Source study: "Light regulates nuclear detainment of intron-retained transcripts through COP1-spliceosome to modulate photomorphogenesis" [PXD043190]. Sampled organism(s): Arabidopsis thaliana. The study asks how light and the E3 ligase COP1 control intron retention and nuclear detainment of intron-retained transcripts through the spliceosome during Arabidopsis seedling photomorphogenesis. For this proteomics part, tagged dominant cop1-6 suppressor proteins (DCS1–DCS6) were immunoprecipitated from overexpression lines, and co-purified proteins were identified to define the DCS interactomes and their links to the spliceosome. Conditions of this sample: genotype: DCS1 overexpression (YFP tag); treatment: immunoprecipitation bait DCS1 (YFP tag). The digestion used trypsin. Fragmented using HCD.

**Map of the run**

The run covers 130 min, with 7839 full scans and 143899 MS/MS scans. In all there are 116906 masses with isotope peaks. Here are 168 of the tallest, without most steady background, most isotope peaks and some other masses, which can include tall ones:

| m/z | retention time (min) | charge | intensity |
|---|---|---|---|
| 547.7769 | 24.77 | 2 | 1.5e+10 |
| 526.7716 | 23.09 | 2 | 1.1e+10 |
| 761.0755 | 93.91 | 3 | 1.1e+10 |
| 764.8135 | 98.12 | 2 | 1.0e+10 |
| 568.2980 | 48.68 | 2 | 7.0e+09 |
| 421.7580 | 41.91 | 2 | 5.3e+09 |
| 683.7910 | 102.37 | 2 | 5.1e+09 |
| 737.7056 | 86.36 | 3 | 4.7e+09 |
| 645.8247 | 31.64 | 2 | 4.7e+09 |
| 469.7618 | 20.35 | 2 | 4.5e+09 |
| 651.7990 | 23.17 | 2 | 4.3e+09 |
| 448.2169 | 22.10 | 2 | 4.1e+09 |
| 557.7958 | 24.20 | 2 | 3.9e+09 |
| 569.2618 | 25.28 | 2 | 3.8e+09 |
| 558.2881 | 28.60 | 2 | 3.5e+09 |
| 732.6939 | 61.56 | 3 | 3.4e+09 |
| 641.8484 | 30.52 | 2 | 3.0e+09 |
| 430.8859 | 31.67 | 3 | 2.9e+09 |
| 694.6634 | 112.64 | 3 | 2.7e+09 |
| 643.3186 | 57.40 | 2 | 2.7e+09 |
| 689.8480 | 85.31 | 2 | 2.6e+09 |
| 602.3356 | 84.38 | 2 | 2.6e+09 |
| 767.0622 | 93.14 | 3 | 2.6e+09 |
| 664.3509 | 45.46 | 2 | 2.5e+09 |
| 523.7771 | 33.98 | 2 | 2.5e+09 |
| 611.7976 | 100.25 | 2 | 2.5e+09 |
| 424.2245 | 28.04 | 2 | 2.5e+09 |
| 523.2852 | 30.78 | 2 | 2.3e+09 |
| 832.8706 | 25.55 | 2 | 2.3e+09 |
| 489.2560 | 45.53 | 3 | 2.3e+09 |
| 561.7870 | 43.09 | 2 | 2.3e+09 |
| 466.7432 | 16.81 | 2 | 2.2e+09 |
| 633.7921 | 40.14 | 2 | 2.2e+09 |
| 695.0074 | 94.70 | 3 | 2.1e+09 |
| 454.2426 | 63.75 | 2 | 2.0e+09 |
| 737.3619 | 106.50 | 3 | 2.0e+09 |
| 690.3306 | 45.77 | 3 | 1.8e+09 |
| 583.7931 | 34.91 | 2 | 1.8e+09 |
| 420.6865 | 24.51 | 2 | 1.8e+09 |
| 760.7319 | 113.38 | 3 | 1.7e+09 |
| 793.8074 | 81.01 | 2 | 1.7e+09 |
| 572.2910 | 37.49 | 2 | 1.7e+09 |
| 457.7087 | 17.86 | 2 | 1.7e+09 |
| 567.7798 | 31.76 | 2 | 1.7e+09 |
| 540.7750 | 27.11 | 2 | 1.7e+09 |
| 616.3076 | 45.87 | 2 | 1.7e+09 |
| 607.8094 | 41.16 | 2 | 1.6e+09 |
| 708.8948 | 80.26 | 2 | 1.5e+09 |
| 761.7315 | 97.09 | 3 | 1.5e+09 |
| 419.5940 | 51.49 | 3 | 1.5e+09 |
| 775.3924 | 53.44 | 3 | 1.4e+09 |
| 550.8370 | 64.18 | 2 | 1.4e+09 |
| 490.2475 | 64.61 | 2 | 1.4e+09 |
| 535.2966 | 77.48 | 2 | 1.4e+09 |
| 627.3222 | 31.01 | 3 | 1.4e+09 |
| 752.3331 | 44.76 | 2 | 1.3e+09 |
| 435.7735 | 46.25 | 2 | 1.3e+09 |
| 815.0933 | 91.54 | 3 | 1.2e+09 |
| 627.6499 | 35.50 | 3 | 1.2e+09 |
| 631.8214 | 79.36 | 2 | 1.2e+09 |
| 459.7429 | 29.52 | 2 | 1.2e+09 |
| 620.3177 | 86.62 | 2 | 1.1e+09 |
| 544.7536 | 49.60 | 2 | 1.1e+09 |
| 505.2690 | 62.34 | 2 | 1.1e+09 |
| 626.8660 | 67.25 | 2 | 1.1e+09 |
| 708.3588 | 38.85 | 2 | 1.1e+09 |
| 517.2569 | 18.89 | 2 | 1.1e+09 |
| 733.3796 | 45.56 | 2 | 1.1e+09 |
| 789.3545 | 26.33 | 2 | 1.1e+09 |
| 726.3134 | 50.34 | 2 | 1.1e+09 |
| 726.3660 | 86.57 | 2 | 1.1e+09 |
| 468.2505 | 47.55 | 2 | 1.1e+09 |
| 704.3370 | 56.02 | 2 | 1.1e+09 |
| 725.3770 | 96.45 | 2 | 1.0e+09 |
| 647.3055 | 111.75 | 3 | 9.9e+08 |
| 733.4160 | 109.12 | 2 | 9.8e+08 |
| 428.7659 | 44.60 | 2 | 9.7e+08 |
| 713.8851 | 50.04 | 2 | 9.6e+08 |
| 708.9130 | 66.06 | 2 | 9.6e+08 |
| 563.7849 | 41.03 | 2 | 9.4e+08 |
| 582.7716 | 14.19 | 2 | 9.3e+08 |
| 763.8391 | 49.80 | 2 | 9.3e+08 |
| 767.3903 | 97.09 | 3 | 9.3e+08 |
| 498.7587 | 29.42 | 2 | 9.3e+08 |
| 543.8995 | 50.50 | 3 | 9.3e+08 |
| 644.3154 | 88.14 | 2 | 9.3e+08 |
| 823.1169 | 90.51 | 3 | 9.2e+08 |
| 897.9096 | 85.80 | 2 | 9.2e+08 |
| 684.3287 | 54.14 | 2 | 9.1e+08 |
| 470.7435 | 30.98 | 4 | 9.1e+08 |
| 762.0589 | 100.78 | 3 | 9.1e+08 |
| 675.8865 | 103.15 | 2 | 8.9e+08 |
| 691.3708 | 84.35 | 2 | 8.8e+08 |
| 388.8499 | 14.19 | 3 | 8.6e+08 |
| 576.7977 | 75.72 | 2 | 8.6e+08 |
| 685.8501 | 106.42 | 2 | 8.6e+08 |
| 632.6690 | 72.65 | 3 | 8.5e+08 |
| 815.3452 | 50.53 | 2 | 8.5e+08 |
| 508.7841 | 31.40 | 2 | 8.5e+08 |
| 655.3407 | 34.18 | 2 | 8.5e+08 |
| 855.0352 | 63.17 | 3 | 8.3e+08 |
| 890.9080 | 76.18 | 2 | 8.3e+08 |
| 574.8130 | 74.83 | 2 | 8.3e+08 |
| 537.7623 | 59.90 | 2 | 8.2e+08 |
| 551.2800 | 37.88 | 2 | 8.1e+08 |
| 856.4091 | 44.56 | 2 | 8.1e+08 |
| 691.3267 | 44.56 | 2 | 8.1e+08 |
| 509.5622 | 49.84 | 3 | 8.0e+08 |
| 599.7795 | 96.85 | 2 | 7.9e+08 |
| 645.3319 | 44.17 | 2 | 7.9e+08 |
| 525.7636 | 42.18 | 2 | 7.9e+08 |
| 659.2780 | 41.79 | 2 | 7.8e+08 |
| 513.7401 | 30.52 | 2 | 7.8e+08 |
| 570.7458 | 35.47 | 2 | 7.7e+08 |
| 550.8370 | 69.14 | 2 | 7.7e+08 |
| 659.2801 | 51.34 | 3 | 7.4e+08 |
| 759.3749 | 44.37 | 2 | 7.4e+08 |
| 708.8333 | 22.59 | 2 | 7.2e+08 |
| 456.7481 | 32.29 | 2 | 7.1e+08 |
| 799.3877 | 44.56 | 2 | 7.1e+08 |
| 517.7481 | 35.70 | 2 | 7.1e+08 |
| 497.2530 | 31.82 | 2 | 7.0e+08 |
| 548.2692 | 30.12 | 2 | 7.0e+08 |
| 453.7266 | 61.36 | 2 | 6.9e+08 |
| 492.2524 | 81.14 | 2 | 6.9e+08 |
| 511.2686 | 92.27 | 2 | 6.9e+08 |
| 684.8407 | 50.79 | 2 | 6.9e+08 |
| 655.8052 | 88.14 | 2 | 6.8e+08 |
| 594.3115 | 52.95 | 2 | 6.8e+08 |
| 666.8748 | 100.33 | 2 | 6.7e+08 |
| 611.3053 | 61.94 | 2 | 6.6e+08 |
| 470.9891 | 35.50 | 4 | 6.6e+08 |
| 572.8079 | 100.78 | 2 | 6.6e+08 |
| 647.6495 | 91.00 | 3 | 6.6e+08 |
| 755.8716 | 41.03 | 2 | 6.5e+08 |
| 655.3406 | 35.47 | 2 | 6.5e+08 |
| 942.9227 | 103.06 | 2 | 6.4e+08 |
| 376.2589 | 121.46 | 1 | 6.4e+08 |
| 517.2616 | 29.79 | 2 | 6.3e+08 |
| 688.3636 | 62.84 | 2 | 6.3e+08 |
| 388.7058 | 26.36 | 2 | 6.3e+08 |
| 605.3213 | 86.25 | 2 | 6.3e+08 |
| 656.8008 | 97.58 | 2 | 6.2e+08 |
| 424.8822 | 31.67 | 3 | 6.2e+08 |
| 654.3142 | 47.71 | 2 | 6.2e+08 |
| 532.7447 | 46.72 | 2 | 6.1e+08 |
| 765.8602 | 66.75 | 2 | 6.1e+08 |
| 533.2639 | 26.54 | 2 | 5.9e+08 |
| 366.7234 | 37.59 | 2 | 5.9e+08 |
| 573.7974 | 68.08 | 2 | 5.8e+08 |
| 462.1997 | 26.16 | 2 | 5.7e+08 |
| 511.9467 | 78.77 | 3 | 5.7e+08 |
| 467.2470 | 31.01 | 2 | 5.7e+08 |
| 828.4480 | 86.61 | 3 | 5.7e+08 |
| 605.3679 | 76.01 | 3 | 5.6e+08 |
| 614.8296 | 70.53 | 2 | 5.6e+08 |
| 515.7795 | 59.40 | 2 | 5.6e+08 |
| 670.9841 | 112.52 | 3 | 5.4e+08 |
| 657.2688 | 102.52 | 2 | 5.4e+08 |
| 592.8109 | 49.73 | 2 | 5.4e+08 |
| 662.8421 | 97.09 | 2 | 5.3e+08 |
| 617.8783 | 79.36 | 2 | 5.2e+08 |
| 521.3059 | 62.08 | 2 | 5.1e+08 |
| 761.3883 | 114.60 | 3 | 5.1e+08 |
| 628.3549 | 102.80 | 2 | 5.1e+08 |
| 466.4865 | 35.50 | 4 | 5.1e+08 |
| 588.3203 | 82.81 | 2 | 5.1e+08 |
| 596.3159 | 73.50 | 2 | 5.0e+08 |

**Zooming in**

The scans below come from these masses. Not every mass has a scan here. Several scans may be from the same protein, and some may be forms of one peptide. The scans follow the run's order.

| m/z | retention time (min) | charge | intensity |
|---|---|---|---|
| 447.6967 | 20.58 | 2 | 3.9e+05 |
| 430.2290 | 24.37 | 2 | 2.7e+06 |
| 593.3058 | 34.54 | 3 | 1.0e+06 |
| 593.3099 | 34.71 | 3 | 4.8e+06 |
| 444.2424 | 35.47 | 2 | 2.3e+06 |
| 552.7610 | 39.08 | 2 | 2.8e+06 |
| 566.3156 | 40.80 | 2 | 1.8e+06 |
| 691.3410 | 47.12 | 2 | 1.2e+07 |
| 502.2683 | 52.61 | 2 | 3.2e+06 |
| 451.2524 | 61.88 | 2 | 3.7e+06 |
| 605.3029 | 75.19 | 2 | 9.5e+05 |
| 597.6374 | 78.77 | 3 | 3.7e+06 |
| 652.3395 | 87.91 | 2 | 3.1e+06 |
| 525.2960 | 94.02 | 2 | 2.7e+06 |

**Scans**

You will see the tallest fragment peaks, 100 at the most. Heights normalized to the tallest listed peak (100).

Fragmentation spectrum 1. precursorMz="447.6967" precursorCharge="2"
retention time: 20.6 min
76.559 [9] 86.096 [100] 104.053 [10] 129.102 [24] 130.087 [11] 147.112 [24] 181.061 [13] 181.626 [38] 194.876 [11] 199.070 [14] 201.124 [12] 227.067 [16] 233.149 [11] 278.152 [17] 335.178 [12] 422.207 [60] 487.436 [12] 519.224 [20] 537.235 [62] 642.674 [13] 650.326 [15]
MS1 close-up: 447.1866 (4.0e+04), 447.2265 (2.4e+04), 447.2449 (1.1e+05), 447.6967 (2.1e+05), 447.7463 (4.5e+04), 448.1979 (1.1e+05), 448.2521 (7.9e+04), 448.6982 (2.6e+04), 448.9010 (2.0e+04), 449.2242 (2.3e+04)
Fragment ions: 147.112 y1, 278.152 y2, 335.178 y3, 422.207 y4, 537.235 y5, 650.326 y6, 129.102 y1-H2O, 130.087 y1-NH3, 519.224 y5-H2O, 227.067 b2-H2O, 86.096 immonium L/I, 104.053 immonium M
Candidate peptides:
1. EDIDSGMK	firm

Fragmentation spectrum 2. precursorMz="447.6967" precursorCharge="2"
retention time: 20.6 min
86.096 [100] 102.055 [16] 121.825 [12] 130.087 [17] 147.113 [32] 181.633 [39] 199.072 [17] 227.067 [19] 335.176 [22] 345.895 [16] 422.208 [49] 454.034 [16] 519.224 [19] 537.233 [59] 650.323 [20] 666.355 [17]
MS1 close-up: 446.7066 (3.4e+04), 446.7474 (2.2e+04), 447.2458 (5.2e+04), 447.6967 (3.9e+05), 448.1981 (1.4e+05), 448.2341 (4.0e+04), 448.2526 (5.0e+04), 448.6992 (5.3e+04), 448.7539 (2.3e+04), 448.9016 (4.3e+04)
Same precursor as scan 1 and at about the same time. Shared peaks include scan 1's y1, y3, y4, y5 and y6.
Fragment ions: 147.113 y1, 335.176 y3, 422.208 y4, 537.233 y5, 650.323 y6, 130.087 y1-NH3, 519.224 y5-H2O, 227.067 b2-H2O, 102.055 a1, 86.096 immonium L/I
Candidate peptides:
1. EDIDSGMK	firm

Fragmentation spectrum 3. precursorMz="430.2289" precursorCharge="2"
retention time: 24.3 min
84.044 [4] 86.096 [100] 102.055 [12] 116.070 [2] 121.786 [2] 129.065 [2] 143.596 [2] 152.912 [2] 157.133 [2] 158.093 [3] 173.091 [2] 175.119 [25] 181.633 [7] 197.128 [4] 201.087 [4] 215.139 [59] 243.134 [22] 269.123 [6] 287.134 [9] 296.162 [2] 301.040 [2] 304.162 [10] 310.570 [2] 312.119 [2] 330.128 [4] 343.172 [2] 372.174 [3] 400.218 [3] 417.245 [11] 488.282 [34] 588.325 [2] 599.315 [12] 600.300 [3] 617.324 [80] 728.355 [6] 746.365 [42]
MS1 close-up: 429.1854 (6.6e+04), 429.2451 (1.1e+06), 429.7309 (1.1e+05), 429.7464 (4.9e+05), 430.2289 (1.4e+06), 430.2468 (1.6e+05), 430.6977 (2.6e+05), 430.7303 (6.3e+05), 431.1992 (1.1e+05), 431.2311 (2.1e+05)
Fragment ions: 175.119 y1, 304.162 y2, 417.245 y3, 488.282 y4, 617.324 y5, 746.365 y6, 243.134 b2, 372.174 b3, 158.093 y1-NH3, 287.134 y2-NH3, 400.218 y3-NH3, 599.315 y5-H2O, 600.300 y5-NH3, 728.355 y6-H2O, 215.139 a2, 173.091 internal-EA-CO, 201.087 internal-EA, 312.119 internal-EEA-H2O, 330.128 internal-EEA, 84.044 immonium E-H2O, 86.096 immonium L/I, 102.055 immonium E
Candidate peptides:
1. LEEAIER	good
2. LEEALER	speculative

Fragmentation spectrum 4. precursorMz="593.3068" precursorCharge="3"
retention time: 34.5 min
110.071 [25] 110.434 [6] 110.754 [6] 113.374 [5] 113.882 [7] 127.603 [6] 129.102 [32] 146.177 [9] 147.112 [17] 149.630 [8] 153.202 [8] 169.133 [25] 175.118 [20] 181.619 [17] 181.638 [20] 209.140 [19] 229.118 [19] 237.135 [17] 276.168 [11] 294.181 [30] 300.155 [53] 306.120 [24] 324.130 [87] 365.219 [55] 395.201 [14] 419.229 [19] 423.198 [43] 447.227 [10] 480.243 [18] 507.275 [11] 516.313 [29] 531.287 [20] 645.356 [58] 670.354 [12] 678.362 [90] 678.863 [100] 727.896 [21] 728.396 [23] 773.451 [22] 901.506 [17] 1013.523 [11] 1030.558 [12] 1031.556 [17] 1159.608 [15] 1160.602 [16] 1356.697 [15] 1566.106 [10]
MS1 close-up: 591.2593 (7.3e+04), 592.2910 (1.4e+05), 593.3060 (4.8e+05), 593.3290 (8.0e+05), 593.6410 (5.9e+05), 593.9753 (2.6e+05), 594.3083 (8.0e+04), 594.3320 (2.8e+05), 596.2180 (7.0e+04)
Fragment ions: 175.118 y1, 516.313 y4, 645.356 y5, 773.451 y6, 901.506 y7, 1030.558 y8, 678.362 y11²⁺, 727.896 y12²⁺, 531.287 y13³⁺, 324.130 b3, 423.198 b4, 1013.523 y8-NH3, 306.120 b3-H2O, 395.201 a4, 209.140 internal-HV-CO, 229.118 internal-VE, 237.135 internal-HV, 110.071 immonium H, 678.863 y11²⁺ 13C, 728.396 y12²⁺ 13C
Candidate peptides:
1. ADHVPVEEQKEVIER	firm

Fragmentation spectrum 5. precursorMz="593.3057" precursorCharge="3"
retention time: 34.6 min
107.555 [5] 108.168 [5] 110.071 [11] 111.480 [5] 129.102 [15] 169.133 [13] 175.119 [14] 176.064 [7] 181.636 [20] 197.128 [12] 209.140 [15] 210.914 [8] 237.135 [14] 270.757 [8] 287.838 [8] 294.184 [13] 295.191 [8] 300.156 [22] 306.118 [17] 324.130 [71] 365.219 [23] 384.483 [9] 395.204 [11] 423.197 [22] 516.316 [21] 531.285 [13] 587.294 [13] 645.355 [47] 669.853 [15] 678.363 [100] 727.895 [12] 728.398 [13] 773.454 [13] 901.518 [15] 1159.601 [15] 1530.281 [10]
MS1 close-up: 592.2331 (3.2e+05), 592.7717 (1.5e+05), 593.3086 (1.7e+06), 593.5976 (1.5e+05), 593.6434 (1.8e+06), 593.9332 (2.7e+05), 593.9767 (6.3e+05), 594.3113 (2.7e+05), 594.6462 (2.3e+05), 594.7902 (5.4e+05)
Same precursor as scan 4 and at about the same time. Shared peaks include scan 4's y1, y4, y5, y6, y7, y11²⁺, y12²⁺ and y13³⁺.
Fragment ions: 175.119 y1, 516.316 y4, 645.355 y5, 773.454 y6, 901.518 y7, 1159.601 y9, 678.363 y11²⁺, 727.895 y12²⁺, 531.285 y13³⁺, 324.130 b3, 423.197 b4, 669.853 y11-NH3²⁺, 306.118 b3-H2O, 395.204 a4, 587.294 precursor-H2O³⁺, 169.133 internal-VP-CO, 197.128 internal-VP, 209.140 internal-HV-CO, 237.135 internal-HV, 110.071 immonium H, 728.398 y12²⁺ 13C
Candidate peptides:
1. ADHVPVEEQKEVIER	firm

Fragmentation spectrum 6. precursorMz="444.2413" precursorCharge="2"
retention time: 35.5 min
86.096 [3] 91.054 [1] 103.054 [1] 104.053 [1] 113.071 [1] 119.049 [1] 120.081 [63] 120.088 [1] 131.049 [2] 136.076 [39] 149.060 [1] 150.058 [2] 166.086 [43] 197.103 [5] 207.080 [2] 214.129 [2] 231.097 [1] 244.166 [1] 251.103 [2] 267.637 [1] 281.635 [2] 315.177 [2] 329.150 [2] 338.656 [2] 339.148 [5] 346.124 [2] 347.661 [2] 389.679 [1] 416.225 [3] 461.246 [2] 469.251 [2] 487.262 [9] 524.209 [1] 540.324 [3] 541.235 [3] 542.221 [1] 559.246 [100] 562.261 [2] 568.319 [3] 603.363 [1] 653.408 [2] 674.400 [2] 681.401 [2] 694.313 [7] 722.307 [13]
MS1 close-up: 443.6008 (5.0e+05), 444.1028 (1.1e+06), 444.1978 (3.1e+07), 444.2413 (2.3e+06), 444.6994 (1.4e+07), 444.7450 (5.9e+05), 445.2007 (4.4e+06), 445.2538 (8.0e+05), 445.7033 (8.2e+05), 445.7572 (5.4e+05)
Fragment ions: 150.058 y1, 207.080 y2, 469.251 b4, 568.319 b5, 681.401 b6, 540.324 a5, 653.408 a6, 86.096 immonium L/I, 104.053 immonium M
Candidate peptides:
1. RPSQVIGM	tentative

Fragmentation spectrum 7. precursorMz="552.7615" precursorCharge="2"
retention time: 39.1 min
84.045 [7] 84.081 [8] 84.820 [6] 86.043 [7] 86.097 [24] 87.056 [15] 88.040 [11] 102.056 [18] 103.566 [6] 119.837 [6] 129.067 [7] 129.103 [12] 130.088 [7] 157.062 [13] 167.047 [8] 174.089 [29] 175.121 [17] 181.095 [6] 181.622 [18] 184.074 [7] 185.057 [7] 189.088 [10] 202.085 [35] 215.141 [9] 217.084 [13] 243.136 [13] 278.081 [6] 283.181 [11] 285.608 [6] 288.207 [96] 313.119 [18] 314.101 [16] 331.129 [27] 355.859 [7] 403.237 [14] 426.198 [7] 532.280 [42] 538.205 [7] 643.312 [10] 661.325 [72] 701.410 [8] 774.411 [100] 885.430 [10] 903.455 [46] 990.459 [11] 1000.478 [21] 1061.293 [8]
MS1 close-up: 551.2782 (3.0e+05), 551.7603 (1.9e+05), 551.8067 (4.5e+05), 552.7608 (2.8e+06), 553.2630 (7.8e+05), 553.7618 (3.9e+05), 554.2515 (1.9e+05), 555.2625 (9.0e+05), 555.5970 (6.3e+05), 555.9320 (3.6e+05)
Fragment ions: 175.121 y1, 288.207 y2, 403.237 y3, 532.280 y4, 661.325 y5, 774.411 y6, 903.455 y7, 202.085 b2, 331.129 b3, 643.312 y5-H2O, 184.074 b2-H2O, 185.057 b2-NH3, 313.119 b3-H2O, 314.101 b3-NH3, 87.056 a1, 174.089 a2, 189.088 internal-SE-CO, 215.141 internal-EL-CO, 217.084 internal-SE, 243.136 internal-EL, 84.045 immonium E-H2O, 86.097 immonium L/I, 88.040 immonium D, 102.056 immonium E
Candidate peptides:
1. NSELEEDLR	firm

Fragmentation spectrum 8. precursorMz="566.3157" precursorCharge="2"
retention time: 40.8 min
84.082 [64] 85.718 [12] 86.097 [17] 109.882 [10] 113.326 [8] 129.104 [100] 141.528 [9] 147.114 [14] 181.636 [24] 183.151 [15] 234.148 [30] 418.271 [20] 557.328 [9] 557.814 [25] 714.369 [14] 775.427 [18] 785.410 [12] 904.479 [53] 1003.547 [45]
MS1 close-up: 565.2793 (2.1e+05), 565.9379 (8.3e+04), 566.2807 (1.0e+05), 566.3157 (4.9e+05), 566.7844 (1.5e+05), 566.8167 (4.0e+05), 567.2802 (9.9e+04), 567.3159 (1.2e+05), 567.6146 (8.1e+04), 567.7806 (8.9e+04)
Fragment ions: 147.114 y1, 234.148 y2, 418.271 y4, 775.427 y7, 904.479 y8, 1003.547 y9, 714.369 b6, 785.410 b7, 129.104 y1-H2O, 557.814 precursor-NH3²⁺, 84.082 immonium K-NH3, 86.097 immonium L/I
Candidate peptides:
1. KVELEDALSK	firm

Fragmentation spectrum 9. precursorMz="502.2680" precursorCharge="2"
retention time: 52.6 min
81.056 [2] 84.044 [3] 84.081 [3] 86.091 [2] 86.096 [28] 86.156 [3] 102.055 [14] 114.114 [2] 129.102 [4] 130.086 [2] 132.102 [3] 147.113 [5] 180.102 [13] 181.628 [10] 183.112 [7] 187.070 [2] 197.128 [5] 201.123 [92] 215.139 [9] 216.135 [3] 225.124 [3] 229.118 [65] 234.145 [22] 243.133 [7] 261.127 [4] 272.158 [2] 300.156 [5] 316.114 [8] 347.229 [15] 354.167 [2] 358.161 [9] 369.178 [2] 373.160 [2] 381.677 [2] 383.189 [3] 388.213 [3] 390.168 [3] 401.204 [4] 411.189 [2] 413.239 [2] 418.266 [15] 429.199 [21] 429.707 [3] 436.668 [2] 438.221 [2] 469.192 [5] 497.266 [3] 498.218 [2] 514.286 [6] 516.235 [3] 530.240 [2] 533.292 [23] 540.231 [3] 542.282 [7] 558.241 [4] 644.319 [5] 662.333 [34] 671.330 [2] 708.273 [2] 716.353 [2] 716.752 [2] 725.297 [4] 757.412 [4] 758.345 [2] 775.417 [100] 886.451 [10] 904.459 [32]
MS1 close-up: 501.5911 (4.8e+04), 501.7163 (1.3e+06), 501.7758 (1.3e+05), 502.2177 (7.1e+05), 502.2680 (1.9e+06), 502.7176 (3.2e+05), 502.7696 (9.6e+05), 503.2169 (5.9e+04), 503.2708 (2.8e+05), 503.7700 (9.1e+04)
Relative to scan 8, the neutral mass is about 128.10 Da lighter. Recurring here: scan 8's y1, y2, y4, y7 and y8.
Fragment ions: 147.113 y1, 234.145 y2, 347.229 y3, 418.266 y4, 533.292 y5, 662.333 y6, 775.417 y7, 388.213 y7²⁺, 904.459 y8, 229.118 b2, 129.102 y1-H2O, 130.086 y1-NH3, 216.135 y2-H2O, 644.319 y6-H2O, 757.412 y7-H2O, 886.451 y8-H2O, 201.123 a2, 187.070 internal-DA, 215.139 internal-EL-CO, 225.124 internal-EL-H2O, 243.133 internal-EL, 272.158 internal-ALS, 300.156 internal-DAL, 316.114 internal-EDA, 358.161 internal-LED, 429.199 internal-LEDA, 84.044 immonium E-H2O, 84.081 immonium K-NH3, 86.096 immonium L/I, 102.055 immonium E
Candidate peptides:
1. VELEDALSK	firm

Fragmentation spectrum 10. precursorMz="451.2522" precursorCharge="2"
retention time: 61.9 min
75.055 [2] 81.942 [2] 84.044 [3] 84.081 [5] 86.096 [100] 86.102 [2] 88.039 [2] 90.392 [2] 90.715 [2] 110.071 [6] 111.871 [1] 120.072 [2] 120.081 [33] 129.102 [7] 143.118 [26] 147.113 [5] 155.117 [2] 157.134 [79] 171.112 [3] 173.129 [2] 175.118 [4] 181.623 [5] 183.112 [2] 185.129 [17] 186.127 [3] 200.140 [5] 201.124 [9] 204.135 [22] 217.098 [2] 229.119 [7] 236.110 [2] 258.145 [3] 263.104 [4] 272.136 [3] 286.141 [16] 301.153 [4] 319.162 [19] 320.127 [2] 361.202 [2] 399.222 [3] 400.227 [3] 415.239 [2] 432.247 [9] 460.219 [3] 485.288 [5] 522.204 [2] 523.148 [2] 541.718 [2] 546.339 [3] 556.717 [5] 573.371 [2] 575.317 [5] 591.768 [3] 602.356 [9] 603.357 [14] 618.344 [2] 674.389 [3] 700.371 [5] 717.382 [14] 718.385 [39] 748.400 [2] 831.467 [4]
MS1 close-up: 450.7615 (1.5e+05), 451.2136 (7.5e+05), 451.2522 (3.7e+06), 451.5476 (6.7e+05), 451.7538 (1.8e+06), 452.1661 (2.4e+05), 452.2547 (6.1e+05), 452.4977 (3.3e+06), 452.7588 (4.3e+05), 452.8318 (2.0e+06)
Fragment ions: nothing assigned
Candidate peptides: unidentified

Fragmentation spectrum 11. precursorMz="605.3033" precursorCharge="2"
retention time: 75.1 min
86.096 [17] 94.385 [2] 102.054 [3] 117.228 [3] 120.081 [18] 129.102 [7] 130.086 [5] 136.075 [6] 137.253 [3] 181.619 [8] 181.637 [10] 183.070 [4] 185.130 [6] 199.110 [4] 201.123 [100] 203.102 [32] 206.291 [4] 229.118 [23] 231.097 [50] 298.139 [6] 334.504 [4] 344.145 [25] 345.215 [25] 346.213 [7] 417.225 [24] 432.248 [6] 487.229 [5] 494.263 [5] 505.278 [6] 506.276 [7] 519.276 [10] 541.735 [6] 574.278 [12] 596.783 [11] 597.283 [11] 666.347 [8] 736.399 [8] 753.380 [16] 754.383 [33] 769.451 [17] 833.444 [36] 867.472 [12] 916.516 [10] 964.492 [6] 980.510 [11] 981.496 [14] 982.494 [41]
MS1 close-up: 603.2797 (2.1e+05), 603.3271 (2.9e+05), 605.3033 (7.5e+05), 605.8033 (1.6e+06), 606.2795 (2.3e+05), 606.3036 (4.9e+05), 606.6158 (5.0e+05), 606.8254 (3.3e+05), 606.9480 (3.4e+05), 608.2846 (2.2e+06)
Fragment ions: 345.215 y3, 432.248 y4, 519.276 y5, 666.347 y6, 753.380 y7, 981.496 y9, 229.118 b2, 344.145 b3, 129.102 y1-H2O, 130.086 y1-NH3, 201.123 a2, 596.783 precursor-NH3²⁺, 199.110 internal-PT, 86.096 immonium L/I, 120.081 immonium F, 597.283 precursor-NH3²⁺ 13C
Candidate peptides:
1. DIDLSFSSPTK	firm

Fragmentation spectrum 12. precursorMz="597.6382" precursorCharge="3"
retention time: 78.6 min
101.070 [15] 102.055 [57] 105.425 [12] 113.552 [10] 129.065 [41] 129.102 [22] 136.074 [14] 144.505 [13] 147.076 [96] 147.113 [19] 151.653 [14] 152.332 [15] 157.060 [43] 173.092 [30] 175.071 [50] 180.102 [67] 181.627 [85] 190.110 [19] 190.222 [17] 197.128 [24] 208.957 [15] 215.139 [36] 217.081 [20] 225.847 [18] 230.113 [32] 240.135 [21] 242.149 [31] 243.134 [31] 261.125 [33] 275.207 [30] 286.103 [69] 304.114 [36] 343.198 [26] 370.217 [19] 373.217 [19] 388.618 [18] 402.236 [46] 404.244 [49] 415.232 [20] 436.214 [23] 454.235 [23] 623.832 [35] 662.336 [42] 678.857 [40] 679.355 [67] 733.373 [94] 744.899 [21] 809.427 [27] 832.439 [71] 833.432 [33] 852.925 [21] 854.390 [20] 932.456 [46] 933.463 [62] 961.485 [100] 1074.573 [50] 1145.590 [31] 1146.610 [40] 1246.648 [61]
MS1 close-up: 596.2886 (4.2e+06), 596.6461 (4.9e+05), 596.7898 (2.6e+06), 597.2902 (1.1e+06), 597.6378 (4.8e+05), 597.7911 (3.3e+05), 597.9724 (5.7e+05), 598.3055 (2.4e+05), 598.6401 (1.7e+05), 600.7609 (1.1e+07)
Fragment ions: 147.113 y1, 275.207 y2, 404.244 y3, 662.336 y5, 733.373 y6, 832.439 y7, 961.485 y8, 1074.573 y9, 1145.590 y10, 1246.648 y11, 623.832 y11²⁺, 175.071 b2, 304.114 b3, 129.102 y1-H2O, 678.857 y12-H2O²⁺, 679.355 y12-NH3²⁺, 157.060 b2-H2O, 286.103 b3-H2O, 147.076 a2, 173.092 internal-TA, 215.139 internal-EL-CO, 217.081 internal-SE, 230.113 internal-QT, 242.149 internal-LQ, 243.134 internal-EL, 343.198 internal-LQT, 101.070 immonium Q, 102.055 immonium E
Candidate peptides:
1. SSELQTAIEVAEEEKK	firm

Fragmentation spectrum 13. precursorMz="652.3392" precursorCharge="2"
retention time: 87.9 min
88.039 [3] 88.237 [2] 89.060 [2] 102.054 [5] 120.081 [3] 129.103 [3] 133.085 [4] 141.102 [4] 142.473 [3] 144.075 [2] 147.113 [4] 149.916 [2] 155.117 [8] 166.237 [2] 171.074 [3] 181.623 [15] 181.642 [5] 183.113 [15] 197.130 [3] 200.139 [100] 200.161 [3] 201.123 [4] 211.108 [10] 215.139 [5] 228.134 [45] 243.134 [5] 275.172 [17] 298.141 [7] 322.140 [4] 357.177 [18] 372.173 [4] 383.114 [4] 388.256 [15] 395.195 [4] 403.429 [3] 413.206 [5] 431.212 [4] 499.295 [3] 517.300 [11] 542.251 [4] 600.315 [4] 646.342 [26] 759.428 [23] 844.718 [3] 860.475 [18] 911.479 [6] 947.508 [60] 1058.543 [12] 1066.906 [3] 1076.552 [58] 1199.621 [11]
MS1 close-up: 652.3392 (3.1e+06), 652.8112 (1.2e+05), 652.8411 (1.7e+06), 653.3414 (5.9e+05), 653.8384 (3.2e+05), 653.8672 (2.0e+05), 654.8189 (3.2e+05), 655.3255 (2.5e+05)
Fragment ions: 147.113 y1, 275.172 y3, 388.256 y4, 517.300 y5, 646.342 y6, 759.428 y7, 860.475 y8, 947.508 y9, 1076.552 y10, 228.134 b2, 357.177 b3, 129.103 y1-H2O, 201.123 y2-NH3, 1058.543 y10-H2O, 211.108 b2-NH3, 200.139 a2, 197.130 internal-TI-H2O, 215.139 internal-TI, 243.134 internal-LE, 431.212 internal-LEST, 102.054 immonium E
Candidate peptides:
1. NLESTIEELGAK	firm

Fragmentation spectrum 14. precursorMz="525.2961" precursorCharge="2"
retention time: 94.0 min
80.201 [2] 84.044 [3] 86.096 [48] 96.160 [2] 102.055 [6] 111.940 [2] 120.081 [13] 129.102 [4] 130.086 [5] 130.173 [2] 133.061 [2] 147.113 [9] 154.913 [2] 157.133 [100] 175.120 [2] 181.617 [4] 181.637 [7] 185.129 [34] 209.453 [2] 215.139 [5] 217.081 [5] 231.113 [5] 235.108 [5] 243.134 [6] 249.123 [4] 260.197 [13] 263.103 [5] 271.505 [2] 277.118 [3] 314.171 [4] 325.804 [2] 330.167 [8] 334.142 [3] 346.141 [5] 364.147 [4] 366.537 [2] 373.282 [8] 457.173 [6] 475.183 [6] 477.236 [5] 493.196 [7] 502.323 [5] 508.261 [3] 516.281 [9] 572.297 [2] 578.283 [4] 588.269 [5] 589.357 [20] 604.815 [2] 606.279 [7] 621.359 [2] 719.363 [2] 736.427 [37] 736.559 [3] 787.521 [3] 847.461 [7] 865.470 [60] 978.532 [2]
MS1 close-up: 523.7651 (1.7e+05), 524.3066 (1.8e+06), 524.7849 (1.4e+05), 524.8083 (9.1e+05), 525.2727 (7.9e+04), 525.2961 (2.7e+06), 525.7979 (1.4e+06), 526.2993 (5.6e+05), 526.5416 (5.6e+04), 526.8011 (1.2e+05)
Fragment ions: 147.113 y1, 260.197 y2, 373.282 y3, 502.323 y4, 589.357 y5, 736.427 y6, 865.470 y7, 185.129 b2, 314.171 b3, 129.102 y1-H2O, 130.086 y1-NH3, 847.461 y7-H2O, 157.133 a2, 215.139 internal-LE-CO, 217.081 internal-SE, 235.108 internal-FS, 243.134 internal-LE, 249.123 internal-EF-CO, 277.118 internal-EF, 330.167 internal-SEL, 477.236 internal-LEFS, 493.196 internal-EFSE, 84.044 immonium E-H2O, 86.096 immonium L/I, 102.055 immonium E, 120.081 immonium F
Candidate peptides:
1. ALEFSELLK	firm

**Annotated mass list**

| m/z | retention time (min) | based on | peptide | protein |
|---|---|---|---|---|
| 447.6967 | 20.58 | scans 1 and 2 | EDIDSGMK | 3-hydroxyacyl-CoA dehydrogenase family protein (Q9LDF5) |
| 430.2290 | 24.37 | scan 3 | LEEAIER | PICC |
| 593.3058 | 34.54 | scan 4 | ADHVPVEEQKEVIER | PICC |
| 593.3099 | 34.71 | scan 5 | ADHVPVEEQKEVIER | PICC |
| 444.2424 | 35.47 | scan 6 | RPSQVIGM (uncertain) | 3-hydroxyacyl-CoA dehydrogenase family protein (Q9LDF5), if the peptide is right |
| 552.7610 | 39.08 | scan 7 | NSELEEDLR | PICC |
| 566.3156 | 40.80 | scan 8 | KVELEDALSK | PICC |
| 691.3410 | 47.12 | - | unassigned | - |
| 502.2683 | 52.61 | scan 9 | VELEDALSK | PICC |
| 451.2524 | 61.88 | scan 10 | unassigned | - |
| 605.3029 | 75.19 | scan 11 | DIDLSFSSPTK | PICC |
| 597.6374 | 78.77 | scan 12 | SSELQTAIEVAEEEKK | PICC |
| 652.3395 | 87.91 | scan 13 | NLESTIEELGAK | PICC |
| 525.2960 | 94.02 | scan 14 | ALEFSELLK | PICC |

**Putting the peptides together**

- Scans 3, 4, 5, 7, 8, 9, 11, 12, 13 and 14: 9 peptides of Early endosome antigen (PICC, F4ISU2). These scans cover residues 65-79, 235-243, 538-553, 580-588, 927-933, 973-982, 985-996 and 1267-1277 of its 1333 residues.